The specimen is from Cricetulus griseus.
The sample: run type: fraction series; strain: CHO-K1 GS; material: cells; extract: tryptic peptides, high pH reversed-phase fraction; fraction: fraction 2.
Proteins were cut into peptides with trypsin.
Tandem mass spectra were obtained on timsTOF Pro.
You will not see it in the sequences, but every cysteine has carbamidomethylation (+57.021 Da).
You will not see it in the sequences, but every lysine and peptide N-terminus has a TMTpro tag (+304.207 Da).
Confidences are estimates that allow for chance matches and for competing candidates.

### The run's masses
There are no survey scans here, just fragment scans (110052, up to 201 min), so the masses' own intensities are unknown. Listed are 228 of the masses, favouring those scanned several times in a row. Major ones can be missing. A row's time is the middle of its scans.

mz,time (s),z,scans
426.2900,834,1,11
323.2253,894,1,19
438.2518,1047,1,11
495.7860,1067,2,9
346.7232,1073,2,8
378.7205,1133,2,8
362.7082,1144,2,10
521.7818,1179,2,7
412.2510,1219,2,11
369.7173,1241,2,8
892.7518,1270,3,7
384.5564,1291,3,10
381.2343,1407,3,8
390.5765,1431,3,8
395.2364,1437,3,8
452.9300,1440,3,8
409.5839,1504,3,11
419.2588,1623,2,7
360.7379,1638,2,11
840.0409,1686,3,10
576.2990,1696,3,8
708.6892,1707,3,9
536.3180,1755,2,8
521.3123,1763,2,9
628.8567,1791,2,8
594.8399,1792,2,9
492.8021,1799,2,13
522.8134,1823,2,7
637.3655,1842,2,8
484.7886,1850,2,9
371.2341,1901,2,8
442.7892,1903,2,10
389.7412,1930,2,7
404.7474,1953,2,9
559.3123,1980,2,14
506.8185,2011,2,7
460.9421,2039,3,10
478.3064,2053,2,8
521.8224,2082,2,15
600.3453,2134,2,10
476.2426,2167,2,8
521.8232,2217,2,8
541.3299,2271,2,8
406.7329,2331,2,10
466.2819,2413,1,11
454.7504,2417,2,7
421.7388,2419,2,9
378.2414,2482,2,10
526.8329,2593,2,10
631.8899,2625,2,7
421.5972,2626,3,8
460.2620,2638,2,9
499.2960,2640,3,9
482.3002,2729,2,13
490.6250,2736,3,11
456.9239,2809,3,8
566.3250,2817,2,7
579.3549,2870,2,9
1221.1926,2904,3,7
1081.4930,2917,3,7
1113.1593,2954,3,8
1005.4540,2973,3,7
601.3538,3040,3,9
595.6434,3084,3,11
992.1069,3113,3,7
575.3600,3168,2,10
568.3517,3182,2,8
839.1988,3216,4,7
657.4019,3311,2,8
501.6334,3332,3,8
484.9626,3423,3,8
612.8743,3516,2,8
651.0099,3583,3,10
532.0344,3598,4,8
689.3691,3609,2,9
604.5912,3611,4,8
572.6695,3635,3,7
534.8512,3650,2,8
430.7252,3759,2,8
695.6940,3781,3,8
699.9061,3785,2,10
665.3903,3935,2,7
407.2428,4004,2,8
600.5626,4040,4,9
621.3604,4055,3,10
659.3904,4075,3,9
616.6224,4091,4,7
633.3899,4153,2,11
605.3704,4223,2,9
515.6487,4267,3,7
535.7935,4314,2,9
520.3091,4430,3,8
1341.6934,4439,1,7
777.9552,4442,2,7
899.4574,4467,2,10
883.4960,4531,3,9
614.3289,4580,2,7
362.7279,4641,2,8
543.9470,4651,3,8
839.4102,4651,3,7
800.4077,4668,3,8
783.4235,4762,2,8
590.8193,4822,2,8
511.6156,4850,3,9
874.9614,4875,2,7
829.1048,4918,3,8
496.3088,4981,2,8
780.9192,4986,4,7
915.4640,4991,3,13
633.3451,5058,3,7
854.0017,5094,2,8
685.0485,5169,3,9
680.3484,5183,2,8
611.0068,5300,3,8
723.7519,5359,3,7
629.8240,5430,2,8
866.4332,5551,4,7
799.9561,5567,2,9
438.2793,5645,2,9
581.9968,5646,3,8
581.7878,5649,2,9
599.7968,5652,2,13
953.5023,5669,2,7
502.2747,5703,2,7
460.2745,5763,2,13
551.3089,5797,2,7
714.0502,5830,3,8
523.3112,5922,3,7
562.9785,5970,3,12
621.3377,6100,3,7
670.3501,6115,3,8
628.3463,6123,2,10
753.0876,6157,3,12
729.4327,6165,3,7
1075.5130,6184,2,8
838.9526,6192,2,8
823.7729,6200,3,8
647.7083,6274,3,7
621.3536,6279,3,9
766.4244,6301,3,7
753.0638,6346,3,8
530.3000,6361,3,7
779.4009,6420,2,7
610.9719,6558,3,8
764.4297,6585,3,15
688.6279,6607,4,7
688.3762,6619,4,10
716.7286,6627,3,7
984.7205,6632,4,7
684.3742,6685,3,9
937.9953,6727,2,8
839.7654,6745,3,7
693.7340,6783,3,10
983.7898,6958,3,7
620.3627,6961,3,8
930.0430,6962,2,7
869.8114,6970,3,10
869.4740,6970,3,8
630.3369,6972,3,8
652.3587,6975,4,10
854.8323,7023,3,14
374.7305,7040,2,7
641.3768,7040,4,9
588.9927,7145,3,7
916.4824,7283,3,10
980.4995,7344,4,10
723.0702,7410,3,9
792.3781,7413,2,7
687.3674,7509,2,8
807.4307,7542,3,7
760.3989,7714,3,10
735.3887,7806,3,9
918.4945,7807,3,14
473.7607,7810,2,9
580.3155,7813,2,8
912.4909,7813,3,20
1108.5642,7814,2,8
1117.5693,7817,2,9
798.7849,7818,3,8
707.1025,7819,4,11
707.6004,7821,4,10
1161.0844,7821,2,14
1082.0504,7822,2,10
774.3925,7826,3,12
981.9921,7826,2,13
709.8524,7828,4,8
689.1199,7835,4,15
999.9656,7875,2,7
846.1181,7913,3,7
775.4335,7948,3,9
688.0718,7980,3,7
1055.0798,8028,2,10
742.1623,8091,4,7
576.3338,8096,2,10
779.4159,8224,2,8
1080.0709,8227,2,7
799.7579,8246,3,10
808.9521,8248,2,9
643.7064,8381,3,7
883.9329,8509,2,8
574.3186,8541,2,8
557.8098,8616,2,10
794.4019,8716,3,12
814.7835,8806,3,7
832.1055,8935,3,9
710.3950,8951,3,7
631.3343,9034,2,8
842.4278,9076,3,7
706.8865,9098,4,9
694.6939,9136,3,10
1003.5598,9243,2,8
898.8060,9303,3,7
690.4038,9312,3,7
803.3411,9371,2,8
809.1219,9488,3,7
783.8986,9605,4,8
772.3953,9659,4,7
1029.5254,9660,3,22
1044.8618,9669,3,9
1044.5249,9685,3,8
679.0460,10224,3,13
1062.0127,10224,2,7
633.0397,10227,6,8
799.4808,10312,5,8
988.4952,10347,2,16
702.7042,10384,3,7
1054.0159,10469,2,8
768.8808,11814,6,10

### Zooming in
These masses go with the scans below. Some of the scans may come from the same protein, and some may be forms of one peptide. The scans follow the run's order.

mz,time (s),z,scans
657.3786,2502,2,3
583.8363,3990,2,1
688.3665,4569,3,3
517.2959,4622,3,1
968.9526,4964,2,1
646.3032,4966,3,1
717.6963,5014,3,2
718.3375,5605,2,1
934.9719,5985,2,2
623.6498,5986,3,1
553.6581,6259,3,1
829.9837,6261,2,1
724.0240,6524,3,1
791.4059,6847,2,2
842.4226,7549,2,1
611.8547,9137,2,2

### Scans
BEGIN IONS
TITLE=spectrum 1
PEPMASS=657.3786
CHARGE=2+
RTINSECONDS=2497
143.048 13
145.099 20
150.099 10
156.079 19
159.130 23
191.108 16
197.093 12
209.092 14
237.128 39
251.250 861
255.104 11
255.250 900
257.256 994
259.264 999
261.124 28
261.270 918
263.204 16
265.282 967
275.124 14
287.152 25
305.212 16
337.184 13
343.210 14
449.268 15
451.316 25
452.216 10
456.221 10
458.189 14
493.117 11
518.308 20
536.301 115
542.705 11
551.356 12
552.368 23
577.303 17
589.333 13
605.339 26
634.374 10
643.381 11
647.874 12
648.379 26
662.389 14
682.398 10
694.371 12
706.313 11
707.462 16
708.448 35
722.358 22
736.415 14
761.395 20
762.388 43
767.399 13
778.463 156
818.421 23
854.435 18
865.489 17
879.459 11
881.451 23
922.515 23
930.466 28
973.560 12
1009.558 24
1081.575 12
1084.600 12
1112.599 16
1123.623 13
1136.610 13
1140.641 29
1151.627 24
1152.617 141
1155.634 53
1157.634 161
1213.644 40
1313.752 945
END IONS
What each peak is: [(451.316, "y1 +K"), (552.368, "y2 +T"), (778.463, "y4 +PE"), (865.489, "y5 +S"), (922.515, "y6 +G"), (449.268, "b2 +SG"), (536.301, "b3 +S"), (762.388, "b5 +PE"), (648.379, "precursor-18(2+)"), (1313.752, "precursor"), (305.212, "cleaved tag")]
Candidate sequences:
- SGSPETK	very likely, 90%
Protein: LIM domain only protein 7 (H671_1g3086, A0A061IHK7)

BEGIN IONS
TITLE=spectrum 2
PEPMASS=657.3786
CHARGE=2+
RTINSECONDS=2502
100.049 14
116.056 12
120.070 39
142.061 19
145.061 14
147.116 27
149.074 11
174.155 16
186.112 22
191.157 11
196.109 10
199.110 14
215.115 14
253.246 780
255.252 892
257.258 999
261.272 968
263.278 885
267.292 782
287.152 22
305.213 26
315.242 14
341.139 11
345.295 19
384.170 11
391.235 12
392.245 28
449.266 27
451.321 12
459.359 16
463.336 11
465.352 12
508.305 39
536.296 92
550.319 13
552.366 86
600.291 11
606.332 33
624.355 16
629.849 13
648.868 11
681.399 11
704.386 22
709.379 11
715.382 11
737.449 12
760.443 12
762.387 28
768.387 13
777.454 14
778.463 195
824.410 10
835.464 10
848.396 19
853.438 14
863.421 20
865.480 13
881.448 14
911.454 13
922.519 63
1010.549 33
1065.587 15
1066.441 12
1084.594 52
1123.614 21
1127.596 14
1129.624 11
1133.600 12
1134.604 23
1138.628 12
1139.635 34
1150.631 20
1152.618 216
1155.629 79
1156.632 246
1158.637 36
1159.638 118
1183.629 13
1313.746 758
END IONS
The same precursor as scan 1 and at about the same time. Shared peaks include that scan's b2, b3, b5, y1, y2, y4, y5 and y6.
What each peak is: [(451.321, "y1 +K"), (552.366, "y2 +T"), (681.399, "y3 +E"), (778.463, "y4 +P"), (865.480, "y5 +S"), (922.519, "y6 +G"), (392.245, "b1 +S"), (449.266, "b2 +G"), (536.296, "b3 +S"), (762.387, "b5 +PE"), (760.443, "y4-18"), (508.305, "a3"), (648.868, "precursor-17(2+)"), (1313.746, "precursor"), (305.213, "cleaved tag")]
Candidate sequences:
- SGSPETK	very likely, 90%
Protein: LIM domain only protein 7 (H671_1g3086, A0A061IHK7)

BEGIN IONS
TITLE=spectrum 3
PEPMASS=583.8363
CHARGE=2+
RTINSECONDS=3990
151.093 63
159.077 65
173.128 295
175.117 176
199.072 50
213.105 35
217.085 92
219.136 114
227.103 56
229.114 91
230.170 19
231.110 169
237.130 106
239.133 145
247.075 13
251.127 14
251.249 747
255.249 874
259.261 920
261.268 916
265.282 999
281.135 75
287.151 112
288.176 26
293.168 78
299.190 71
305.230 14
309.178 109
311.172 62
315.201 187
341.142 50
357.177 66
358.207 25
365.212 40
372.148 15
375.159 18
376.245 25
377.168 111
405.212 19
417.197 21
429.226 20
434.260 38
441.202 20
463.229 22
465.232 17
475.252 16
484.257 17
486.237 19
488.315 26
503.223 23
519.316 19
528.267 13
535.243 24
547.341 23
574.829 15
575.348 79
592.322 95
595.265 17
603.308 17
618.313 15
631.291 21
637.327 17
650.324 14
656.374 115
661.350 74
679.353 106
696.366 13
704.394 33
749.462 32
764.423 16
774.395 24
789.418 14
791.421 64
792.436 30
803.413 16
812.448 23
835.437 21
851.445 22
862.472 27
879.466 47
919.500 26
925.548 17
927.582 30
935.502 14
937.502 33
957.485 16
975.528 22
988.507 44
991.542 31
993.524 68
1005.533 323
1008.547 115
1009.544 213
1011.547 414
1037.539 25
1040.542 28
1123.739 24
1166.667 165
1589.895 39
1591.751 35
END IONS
What each peak is: [(175.117, "y1 +R"), (488.315, "y4 +ISL"), (575.348, "y5 +S"), (288.176, "y5(2+)"), (704.394, "y6 +E"), (791.421, "y7 +S"), (376.245, "b1 +A"), (592.322, "b3 +SE"), (679.353, "b4 +S"), (792.436, "b5 +I"), (879.466, "b6 +S"), (358.207, "y3-17"), (774.395, "y7-17"), (661.350, "b4-18"), (574.829, "precursor-18(2+)"), (1166.667, "precursor")]
Candidate sequences:
- ASESISLR	very likely, 90%
Protein: LIM domain only protein 7 (H671_1g3086, A0A061IHK7)

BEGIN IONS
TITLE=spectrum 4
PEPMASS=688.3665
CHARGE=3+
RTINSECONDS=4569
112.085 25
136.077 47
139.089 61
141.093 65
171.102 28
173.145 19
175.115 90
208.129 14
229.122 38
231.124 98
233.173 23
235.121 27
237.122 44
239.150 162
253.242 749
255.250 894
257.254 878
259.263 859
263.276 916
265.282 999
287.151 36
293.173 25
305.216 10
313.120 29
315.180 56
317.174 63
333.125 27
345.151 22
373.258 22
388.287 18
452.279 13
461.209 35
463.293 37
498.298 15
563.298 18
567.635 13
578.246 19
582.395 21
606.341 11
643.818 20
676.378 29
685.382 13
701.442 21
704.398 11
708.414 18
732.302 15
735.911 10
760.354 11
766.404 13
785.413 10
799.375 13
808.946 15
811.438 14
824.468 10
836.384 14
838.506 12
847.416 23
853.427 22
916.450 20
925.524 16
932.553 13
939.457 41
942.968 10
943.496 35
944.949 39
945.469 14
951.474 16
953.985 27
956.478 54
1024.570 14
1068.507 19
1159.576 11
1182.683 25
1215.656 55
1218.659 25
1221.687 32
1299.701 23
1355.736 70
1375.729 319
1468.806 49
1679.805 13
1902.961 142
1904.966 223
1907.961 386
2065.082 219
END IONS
What each peak is: [(939.457, "y9"), (1068.507, "y10 +E"), (498.298, "b3(2+) +KEE"), (606.341, "b5(2+) +ES"), (1355.736, "b7 +SG"), (1468.806, "b8 +L"), (578.246, "y5-17"), (305.216, "cleaved tag")]
Candidate sequences:
- KEEESSGLFASDR	very likely, 90%
Protein: LIM domain only protein 7 (H671_1g3086, A0A061IHK7)

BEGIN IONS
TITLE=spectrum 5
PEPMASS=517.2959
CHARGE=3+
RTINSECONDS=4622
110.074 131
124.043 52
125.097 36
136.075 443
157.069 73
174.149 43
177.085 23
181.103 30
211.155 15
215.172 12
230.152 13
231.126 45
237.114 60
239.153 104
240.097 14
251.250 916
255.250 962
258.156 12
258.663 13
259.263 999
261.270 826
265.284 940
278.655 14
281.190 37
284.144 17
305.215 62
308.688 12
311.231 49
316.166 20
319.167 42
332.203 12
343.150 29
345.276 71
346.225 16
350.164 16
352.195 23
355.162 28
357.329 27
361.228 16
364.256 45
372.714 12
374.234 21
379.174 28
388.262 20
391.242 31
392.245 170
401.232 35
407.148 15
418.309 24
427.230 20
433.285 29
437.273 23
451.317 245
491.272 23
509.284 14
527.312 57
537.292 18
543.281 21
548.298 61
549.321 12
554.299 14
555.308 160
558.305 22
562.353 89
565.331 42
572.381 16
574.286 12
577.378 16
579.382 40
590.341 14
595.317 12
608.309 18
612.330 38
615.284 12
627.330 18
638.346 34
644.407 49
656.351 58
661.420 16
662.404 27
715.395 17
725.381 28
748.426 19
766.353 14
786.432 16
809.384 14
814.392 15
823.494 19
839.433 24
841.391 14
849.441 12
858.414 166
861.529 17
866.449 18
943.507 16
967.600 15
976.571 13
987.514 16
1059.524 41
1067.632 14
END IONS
What each peak is: [(451.317, "y1 +K"), (579.382, "y2 +Q"), (392.245, "b1 +S"), (555.308, "b2 +Y"), (656.351, "b3 +T"), (858.414, "b5 +SD"), (562.353, "y2-17"), (537.292, "b2-18"), (638.346, "b3-18"), (725.381, "b4-18"), (527.312, "a2"), (136.075, "imm. Y"), (305.215, "cleaved tag")]
Candidate sequences:
- SYTSDLQK	near certain, 99%
Protein: LIM domain only protein 7 (H671_1g3086, A0A061IHK7)

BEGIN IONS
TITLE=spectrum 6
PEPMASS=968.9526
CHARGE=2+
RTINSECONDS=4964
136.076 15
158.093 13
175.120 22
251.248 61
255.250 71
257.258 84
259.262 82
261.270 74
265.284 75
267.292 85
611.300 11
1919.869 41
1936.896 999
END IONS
What each peak is: [(175.120, "y1 +R"), (611.300, "y4 +CYL"), (158.093, "y1-17"), (1936.896, "precursor"), (136.076, "imm. Y")]
Candidate sequences:
- NNQLYCNDCYLR	toss-up, 60%
- other	toss-up, 40%
Protein: LIM domain only protein 7 (H671_1g3086, A0A061IHK7), if the peptide is right

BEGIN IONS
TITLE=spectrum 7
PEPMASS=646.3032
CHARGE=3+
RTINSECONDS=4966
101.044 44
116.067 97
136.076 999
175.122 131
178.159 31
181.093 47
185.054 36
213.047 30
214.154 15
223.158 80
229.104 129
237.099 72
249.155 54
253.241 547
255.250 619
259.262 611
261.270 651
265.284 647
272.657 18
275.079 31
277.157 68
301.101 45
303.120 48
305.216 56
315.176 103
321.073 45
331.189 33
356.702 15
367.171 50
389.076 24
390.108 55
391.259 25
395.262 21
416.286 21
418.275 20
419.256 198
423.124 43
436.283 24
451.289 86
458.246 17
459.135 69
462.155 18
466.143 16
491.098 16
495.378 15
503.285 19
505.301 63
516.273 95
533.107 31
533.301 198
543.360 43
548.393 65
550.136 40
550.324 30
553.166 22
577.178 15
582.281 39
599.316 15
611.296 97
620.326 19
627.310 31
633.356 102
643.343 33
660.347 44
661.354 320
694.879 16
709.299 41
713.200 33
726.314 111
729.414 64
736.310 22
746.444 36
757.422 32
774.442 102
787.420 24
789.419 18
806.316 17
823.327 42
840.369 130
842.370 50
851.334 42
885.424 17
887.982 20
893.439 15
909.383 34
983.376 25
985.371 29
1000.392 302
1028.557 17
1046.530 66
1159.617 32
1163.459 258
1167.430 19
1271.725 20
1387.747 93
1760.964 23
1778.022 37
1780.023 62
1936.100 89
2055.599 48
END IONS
What each peak is: [(175.122, "y1 +R"), (611.296, "y4 +CYL"), (726.314, "y5 +D"), (840.369, "y6 +N"), (1000.392, "y7 +C"), (1163.459, "y8 +Y"), (419.256, "b1 +N"), (533.301, "b2 +N"), (661.354, "b3 +Q"), (774.442, "b4 +L"), (709.299, "y5-17"), (823.327, "y6-17"), (983.376, "y7-17"), (516.273, "b2-17"), (643.343, "b3-18"), (757.422, "b4-17"), (391.259, "a1"), (505.301, "a2"), (633.356, "a3"), (746.444, "a4"), (390.108, "int(CND)"), (550.136, "int(CNDC)"), (553.166, "int(YCND)"), (136.076, "imm. Y"), (305.216, "cleaved tag")]
Candidate sequences:
- NNQLYCNDCYLR	near certain, 99%
Protein: LIM domain only protein 7 (H671_1g3086, A0A061IHK7)

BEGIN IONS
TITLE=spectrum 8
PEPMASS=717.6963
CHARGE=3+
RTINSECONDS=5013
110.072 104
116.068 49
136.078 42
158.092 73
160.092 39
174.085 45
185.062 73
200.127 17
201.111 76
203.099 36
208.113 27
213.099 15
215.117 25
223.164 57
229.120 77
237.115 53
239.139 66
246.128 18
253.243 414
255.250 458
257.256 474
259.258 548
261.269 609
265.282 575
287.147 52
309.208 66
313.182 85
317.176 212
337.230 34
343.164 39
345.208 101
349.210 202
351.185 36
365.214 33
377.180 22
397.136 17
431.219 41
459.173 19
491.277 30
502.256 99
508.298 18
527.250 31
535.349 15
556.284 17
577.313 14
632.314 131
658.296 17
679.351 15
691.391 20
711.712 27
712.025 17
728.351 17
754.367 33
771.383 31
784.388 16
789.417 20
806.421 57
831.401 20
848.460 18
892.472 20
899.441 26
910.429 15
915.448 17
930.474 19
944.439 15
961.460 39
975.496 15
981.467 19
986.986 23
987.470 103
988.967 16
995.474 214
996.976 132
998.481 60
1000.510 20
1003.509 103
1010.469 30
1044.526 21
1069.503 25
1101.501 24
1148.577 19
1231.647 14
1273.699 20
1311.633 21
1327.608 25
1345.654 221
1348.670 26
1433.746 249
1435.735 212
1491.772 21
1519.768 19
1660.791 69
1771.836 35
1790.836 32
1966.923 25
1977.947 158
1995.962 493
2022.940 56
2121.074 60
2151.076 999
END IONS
What each peak is: [(632.314, "y5"), (1003.509, "y8 +SQR"), (502.256, "y8(2+)"), (1345.654, "y11 +NLD"), (1660.791, "y14 +SLD"), (491.277, "b2 +GE"), (691.391, "b4 +SL"), (806.421, "b5 +D"), (1148.577, "b8 +NLD"), (1519.768, "b11 +SQR"), (988.967, "b15(2+)"), (158.092, "y1-17"), (771.383, "y6-17"), (899.441, "y7-17"), (1101.501, "y9-17"), (1771.836, "y15-18"), (1491.772, "a11"), (712.025, "precursor-17(3+)"), (2151.076, "precursor")]
Candidate sequences:
- GESLDNLDSQRPSSWR	very likely, 90%
Protein: LIM domain only protein 7 (H671_1g3086, A0A061IHK7)

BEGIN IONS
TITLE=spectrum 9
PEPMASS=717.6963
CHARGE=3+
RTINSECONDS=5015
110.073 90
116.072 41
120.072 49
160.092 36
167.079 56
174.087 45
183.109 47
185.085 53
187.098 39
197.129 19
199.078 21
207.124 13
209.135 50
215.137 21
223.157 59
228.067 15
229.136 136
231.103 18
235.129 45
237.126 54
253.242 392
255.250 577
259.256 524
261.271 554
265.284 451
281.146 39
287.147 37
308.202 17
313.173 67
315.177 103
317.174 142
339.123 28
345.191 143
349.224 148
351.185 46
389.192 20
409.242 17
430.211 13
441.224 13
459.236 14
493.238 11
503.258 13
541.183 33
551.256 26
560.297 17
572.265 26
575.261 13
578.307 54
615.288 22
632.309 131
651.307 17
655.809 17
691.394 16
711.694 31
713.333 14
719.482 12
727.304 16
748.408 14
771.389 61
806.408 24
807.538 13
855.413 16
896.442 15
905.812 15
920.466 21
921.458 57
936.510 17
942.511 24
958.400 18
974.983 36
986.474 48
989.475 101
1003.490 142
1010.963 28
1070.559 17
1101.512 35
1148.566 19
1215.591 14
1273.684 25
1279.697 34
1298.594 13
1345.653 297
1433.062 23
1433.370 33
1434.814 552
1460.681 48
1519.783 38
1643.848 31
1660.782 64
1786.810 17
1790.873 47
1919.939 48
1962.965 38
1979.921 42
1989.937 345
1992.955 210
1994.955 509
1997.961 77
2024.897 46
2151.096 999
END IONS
The same precursor as scan 8 and at about the same time. Recurring here: that scan's b4, b5, b8, b11, y5, y8, y11 and y14.
What each peak is: [(632.309, "y5"), (1003.490, "y8 +SQR"), (1345.653, "y11 +NLD"), (1460.681, "y12 +D"), (1660.782, "y14 +SL"), (578.307, "b3 +GES"), (691.394, "b4 +L"), (806.408, "b5 +D"), (920.466, "b6 +N"), (1148.566, "b8 +LD"), (1519.783, "b11 +SQR"), (1790.873, "b14 +PSS"), (430.211, "y3-18"), (615.288, "y5-17"), (771.389, "y6-17"), (986.474, "y8-17"), (1101.512, "y9-17"), (551.256, "y9-17(2+)"), (560.297, "b3-18"), (711.694, "precursor-18(3+)")]
Candidate sequences:
- GESLDNLDSQRPSSWR	very likely, 90%
Protein: LIM domain only protein 7 (H671_1g3086, A0A061IHK7)

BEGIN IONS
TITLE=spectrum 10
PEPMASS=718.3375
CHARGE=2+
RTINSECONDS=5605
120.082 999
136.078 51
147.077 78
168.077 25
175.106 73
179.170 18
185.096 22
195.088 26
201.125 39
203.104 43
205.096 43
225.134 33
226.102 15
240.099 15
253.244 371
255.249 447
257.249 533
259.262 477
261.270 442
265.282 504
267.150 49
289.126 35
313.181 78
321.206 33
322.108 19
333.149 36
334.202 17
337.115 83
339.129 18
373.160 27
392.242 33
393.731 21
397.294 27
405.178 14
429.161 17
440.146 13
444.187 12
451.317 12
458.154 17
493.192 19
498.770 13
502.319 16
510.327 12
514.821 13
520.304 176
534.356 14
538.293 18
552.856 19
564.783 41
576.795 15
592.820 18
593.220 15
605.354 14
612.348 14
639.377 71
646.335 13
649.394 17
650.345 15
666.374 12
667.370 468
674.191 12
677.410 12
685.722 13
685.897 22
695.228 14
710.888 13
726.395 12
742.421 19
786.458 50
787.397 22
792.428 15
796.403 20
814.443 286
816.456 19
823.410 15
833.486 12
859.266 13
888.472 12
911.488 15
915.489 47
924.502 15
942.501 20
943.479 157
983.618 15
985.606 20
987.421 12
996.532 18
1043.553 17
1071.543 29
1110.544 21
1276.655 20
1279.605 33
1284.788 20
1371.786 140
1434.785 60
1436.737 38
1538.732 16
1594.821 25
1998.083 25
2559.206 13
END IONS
What each peak is: [(493.192, "y5"), (392.242, "b1 +S"), (520.304, "b2 +Q"), (667.370, "b3 +F"), (814.443, "b4 +F"), (943.479, "b5 +E"), (1071.543, "b6 +Q"), (650.345, "b3-17"), (1110.544, "b7-18"), (639.377, "a3"), (915.489, "a5"), (1043.553, "a6"), (405.178, "int(FEQ)"), (120.082, "imm. F")]
Candidate sequences:
- SQFFEQGSSD	near certain, 98%
Protein: LIM domain only protein 7 (H671_1g3086, A0A061IHK7)

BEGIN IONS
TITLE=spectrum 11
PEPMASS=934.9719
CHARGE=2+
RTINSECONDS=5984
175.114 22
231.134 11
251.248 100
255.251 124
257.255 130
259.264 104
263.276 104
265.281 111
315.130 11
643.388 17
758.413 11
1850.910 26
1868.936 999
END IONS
What each peak is: [(643.388, "y5"), (758.413, "y6 +D"), (1868.936, "precursor")]
Candidate sequences:
- SMSDVSAEDIQNLR	toss-up, 60%
- other	toss-up, 40%
Protein: LIM domain only protein 7 (H671_1g3086, A0A061IHK7), if the peptide is right

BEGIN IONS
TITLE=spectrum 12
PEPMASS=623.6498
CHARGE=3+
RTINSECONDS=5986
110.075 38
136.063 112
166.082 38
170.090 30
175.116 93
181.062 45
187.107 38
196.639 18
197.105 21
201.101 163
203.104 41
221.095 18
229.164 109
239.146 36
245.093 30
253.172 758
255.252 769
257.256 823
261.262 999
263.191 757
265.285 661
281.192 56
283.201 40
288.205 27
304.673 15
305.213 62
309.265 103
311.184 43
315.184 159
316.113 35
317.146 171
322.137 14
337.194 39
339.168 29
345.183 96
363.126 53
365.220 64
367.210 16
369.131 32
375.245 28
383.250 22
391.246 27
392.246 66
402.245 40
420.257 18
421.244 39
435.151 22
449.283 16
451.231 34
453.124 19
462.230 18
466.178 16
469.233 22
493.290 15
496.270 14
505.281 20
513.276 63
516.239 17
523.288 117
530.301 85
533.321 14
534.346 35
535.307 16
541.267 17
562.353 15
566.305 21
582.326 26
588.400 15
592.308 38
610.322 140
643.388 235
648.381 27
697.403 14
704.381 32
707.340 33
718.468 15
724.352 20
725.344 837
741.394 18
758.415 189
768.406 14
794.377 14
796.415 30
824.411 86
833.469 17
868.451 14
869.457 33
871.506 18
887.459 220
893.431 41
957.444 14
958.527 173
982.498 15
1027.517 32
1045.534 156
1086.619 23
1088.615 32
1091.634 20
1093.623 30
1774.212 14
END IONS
What each peak is: [(175.116, "y1 +R"), (288.205, "y2 +L"), (402.245, "y3 +N"), (530.301, "y4 +Q"), (643.388, "y5 +I"), (758.415, "y6 +D"), (887.459, "y7 +E"), (1045.534, "y9 +SA"), (392.246, "b1 +S"), (523.288, "b2 +M"), (610.322, "b3 +S"), (725.344, "b4 +D"), (824.411, "b5 +V"), (982.498, "b7 +SA"), (513.276, "y4-17"), (741.394, "y6-17"), (869.457, "y7-18"), (1027.517, "y9-18"), (505.281, "b2-18"), (592.308, "b3-18"), (707.340, "b4-18"), (893.431, "b6-18"), (582.326, "a3"), (796.415, "a5"), (316.113, "int(AED)"), (305.213, "cleaved tag")]
Candidate sequences:
- SMSDVSAEDIQNLR	near certain, 99%
Protein: LIM domain only protein 7 (H671_1g3086, A0A061IHK7)

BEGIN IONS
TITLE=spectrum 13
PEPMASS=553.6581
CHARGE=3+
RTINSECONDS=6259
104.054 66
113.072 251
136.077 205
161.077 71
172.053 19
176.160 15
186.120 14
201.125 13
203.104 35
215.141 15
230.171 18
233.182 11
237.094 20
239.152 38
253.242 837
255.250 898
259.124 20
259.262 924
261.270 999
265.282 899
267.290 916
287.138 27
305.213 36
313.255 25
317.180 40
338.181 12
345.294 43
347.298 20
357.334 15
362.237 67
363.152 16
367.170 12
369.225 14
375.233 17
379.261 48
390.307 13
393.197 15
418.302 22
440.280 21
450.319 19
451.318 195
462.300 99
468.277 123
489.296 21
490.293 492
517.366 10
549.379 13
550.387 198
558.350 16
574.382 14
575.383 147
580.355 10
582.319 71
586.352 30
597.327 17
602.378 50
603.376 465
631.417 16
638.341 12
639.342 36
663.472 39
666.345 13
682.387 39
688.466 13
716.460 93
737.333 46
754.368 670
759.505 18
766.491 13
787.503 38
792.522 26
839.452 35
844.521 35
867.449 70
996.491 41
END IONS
What each peak is: [(451.318, "y1 +K"), (550.387, "y2 +V"), (663.472, "y3 +I"), (792.522, "y4 +E"), (468.277, "b1 +Y"), (582.319, "b2 +N"), (639.342, "b3 +G"), (754.368, "b4 +D"), (867.449, "b5 +I"), (996.491, "b6 +E"), (737.333, "b4-17"), (440.280, "a1"), (839.452, "a5"), (136.077, "imm. Y"), (305.213, "cleaved tag")]
Candidate sequences:
- YNGDIEIVK	near certain, 99%
Protein: LIM domain only protein 7 (H671_1g3086, A0A061IHK7)

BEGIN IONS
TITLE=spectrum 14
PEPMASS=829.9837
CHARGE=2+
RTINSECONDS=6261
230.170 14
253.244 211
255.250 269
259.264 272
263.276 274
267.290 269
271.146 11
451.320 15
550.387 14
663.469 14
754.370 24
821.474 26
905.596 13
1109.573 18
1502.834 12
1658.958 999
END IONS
The same neutral mass as scan 13, at another charge and at about the same time. Recurring here: that scan's b4, y1, y2 and y3.
What each peak is: [(451.320, "y1 +K"), (550.387, "y2 +V"), (663.469, "y3 +I"), (905.596, "y5 +IE"), (754.370, "b4"), (1109.573, "b7 +IEI"), (821.474, "precursor-17(2+)"), (1658.958, "precursor")]
Candidate sequences:
- YNGDIEIVK	very likely, 90%
Protein: LIM domain only protein 7 (H671_1g3086, A0A061IHK7)

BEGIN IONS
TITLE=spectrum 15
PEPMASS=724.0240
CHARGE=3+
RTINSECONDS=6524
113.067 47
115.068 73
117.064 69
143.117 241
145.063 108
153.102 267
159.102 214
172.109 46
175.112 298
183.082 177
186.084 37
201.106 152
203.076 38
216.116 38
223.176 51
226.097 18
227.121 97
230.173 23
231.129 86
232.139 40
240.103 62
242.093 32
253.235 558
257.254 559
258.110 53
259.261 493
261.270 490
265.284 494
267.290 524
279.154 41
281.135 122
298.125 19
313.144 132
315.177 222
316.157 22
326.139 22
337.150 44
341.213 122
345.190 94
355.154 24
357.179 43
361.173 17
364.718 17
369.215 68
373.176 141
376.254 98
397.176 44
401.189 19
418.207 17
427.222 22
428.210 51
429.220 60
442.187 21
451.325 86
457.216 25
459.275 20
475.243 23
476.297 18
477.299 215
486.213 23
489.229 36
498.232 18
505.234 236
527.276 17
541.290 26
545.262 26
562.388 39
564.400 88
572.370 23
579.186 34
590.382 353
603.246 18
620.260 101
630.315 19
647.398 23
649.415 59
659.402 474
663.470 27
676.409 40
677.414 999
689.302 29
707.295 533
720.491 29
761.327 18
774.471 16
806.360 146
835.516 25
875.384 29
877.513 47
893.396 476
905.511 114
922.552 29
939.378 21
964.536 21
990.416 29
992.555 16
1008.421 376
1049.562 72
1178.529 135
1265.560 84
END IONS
What each peak is: [(232.139, "y2 +GR"), (418.207, "y4 +GE"), (505.234, "y5 +S"), (620.260, "y6 +D"), (707.295, "y7 +S"), (806.360, "y8 +V"), (893.396, "y9 +S"), (1008.421, "y10 +D"), (1178.529, "y12 +GL"), (1265.560, "y13 +S"), (376.254, "b1 +A"), (477.299, "b2 +T"), (590.382, "b3 +L"), (677.414, "b4 +S"), (774.471, "b5 +P"), (905.511, "b6 +M"), (992.555, "b7 +S"), (1049.562, "b8 +G"), (603.246, "y6-17"), (875.384, "y9-18"), (990.416, "y10-18"), (572.370, "b3-18"), (659.402, "b4-18"), (562.388, "a3"), (877.513, "a6"), (429.220, "int(LSPM)")]
Candidate sequences:
- ATLSPMSGLDSVSDSGEGR	near certain, 99%
Protein: LIM domain only protein 7 (H671_1g3086, A0A061IHK7)

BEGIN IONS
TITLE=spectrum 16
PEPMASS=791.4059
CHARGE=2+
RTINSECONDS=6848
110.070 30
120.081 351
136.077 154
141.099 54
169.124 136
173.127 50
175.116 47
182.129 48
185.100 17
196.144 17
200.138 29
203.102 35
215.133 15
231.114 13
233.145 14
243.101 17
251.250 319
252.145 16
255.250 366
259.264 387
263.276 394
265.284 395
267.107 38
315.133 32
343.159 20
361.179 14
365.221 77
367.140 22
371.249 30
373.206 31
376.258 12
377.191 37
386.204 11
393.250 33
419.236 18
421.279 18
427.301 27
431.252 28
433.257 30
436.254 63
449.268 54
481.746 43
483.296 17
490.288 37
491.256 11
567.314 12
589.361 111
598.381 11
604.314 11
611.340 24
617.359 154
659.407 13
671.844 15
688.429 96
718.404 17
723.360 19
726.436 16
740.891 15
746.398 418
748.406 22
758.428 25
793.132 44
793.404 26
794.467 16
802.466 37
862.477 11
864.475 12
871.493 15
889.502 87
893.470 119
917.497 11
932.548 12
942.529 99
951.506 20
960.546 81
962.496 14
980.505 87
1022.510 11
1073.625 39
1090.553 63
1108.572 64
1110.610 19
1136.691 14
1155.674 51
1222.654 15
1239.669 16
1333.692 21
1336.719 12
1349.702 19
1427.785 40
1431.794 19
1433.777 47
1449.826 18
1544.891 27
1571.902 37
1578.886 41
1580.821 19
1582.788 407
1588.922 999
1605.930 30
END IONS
What each peak is: [(449.268, "b2 +GS"), (617.359, "b4 +PA"), (746.398, "b5 +E"), (893.470, "b6 +F"), (980.505, "b7 +S"), (1108.572, "b8 +Q"), (1349.702, "b10 +LQ"), (343.159, "y3-18"), (431.252, "b2-18"), (962.496, "b7-18"), (1090.553, "b8-18"), (421.279, "a2"), (589.361, "a4"), (718.404, "a5"), (120.081, "imm. F")]
Candidate sequences:
- GSPAEFSQLQVD	near certain, 99%
Protein: LIM domain only protein 7 (H671_1g3086, A0A061IHK7)

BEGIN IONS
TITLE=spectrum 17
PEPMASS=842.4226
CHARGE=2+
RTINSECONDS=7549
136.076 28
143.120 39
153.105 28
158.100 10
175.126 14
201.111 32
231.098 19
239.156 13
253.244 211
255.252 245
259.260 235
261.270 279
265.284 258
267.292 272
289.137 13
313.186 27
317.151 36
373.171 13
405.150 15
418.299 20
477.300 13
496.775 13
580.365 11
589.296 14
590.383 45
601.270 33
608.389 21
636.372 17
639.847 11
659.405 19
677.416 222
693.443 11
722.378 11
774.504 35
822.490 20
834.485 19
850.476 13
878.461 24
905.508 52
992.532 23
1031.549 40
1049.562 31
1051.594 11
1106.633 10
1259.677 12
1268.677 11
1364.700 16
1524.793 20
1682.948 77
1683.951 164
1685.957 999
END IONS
Compared with scan 15, this peptide measures about 486.22 Da lighter. The peaks in common include that scan's b2, b3, b4, b6 and b8.
What each peak is: [(477.300, "b2 +AT"), (590.383, "b3 +L"), (677.416, "b4 +S"), (905.508, "b6 +PM"), (992.532, "b7 +S"), (1049.562, "b8 +G"), (1364.700, "b11 +LDS"), (659.405, "b4-18"), (1031.549, "b8-18")]
Candidate sequences:
- ATLSPMSGLDSVSD	very likely, 90%
Protein: LIM domain only protein 7 (H671_1g3086, A0A061IHK7)

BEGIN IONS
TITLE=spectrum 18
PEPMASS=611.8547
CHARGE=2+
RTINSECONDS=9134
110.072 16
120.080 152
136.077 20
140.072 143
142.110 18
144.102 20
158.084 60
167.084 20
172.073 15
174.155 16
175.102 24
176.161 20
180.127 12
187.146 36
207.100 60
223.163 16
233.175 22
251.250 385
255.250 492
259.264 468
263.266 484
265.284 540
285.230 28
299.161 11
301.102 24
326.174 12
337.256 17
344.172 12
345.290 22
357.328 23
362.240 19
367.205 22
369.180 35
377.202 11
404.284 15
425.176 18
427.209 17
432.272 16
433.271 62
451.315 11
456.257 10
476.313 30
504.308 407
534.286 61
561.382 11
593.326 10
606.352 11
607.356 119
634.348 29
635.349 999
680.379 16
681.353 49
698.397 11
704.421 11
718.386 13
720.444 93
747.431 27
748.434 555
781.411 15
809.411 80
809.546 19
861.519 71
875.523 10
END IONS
What each peak is: [(362.240, "b1 +G"), (433.271, "b2 +A"), (504.308, "b3 +A"), (635.349, "b4 +M"), (748.434, "b5 +I"), (861.519, "b6 +I"), (476.313, "a3"), (607.356, "a4")]
Candidate sequences:
- GAAMIIETL	very likely, 90%
Protein: LIM domain only protein 7 (H671_1g3086, A0A061IHK7)

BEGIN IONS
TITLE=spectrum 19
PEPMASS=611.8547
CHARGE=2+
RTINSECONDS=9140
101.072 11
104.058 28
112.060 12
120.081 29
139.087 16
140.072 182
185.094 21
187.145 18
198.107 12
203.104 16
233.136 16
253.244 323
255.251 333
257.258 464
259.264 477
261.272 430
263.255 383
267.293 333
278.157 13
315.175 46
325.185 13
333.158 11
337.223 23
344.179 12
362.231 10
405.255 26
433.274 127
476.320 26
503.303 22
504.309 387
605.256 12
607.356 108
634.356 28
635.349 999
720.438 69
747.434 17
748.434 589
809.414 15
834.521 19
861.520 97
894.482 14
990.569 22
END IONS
Same precursor as scan 18 and at about the same time. The peaks in common include that scan's b1, b2, b3, b4, b5 and b6.
What each peak is: [(362.231, "b1 +G"), (433.274, "b2 +A"), (504.309, "b3 +A"), (635.349, "b4 +M"), (748.434, "b5 +I"), (861.520, "b6 +I"), (990.569, "b7 +E"), (344.179, "y3-18"), (476.320, "a3"), (607.356, "a4"), (720.438, "a5")]
Candidate sequences:
- GAAMIIETL	near certain, 99%
Protein: LIM domain only protein 7 (H671_1g3086, A0A061IHK7)

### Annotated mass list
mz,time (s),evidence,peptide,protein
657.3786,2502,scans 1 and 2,SGSPETK,LIM domain only protein 7 (A0A061IHK7)
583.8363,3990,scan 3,ASESISLR,LIM domain only protein 7 (A0A061IHK7)
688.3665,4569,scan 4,KEEESSGLFASDR,LIM domain only protein 7 (A0A061IHK7)
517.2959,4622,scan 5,SYTSDLQK,LIM domain only protein 7 (A0A061IHK7)
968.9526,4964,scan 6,NNQLYCNDCYLR (uncertain),"LIM domain only protein 7 (A0A061IHK7), if the peptide is right"
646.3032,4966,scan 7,NNQLYCNDCYLR,LIM domain only protein 7 (A0A061IHK7)
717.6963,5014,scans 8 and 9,GESLDNLDSQRPSSWR,LIM domain only protein 7 (A0A061IHK7)
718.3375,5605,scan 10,SQFFEQGSSD,LIM domain only protein 7 (A0A061IHK7)
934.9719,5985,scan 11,SMSDVSAEDIQNLR (uncertain),"LIM domain only protein 7 (A0A061IHK7), if the peptide is right"
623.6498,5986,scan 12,SMSDVSAEDIQNLR,LIM domain only protein 7 (A0A061IHK7)
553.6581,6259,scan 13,YNGDIEIVK,LIM domain only protein 7 (A0A061IHK7)
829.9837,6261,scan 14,YNGDIEIVK,LIM domain only protein 7 (A0A061IHK7)
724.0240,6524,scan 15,ATLSPMSGLDSVSDSGEGR,LIM domain only protein 7 (A0A061IHK7)
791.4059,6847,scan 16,GSPAEFSQLQVD,LIM domain only protein 7 (A0A061IHK7)
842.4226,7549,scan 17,ATLSPMSGLDSVSD,LIM domain only protein 7 (A0A061IHK7)
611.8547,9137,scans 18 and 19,GAAMIIETL,LIM domain only protein 7 (A0A061IHK7)

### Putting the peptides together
- Scans 1, 2, 3, 4, 5, 7, 8, 9, 10, 12, 13, 14, 15, 16, 17, 18 and 19: 13 peptides of LIM domain only protein 7 (H671_1g3086, A0A061IHK7). These scans cover residues 691-704, 738-745, 964-972, 1029-1047, 1097-1108, 1150-1156, 1208-1215, 1221-1230, 1456-1468, 1558-1573, 1672-1680 and 1711-1722 of its 1729 residues. Scans 6 and 11 may belong here too.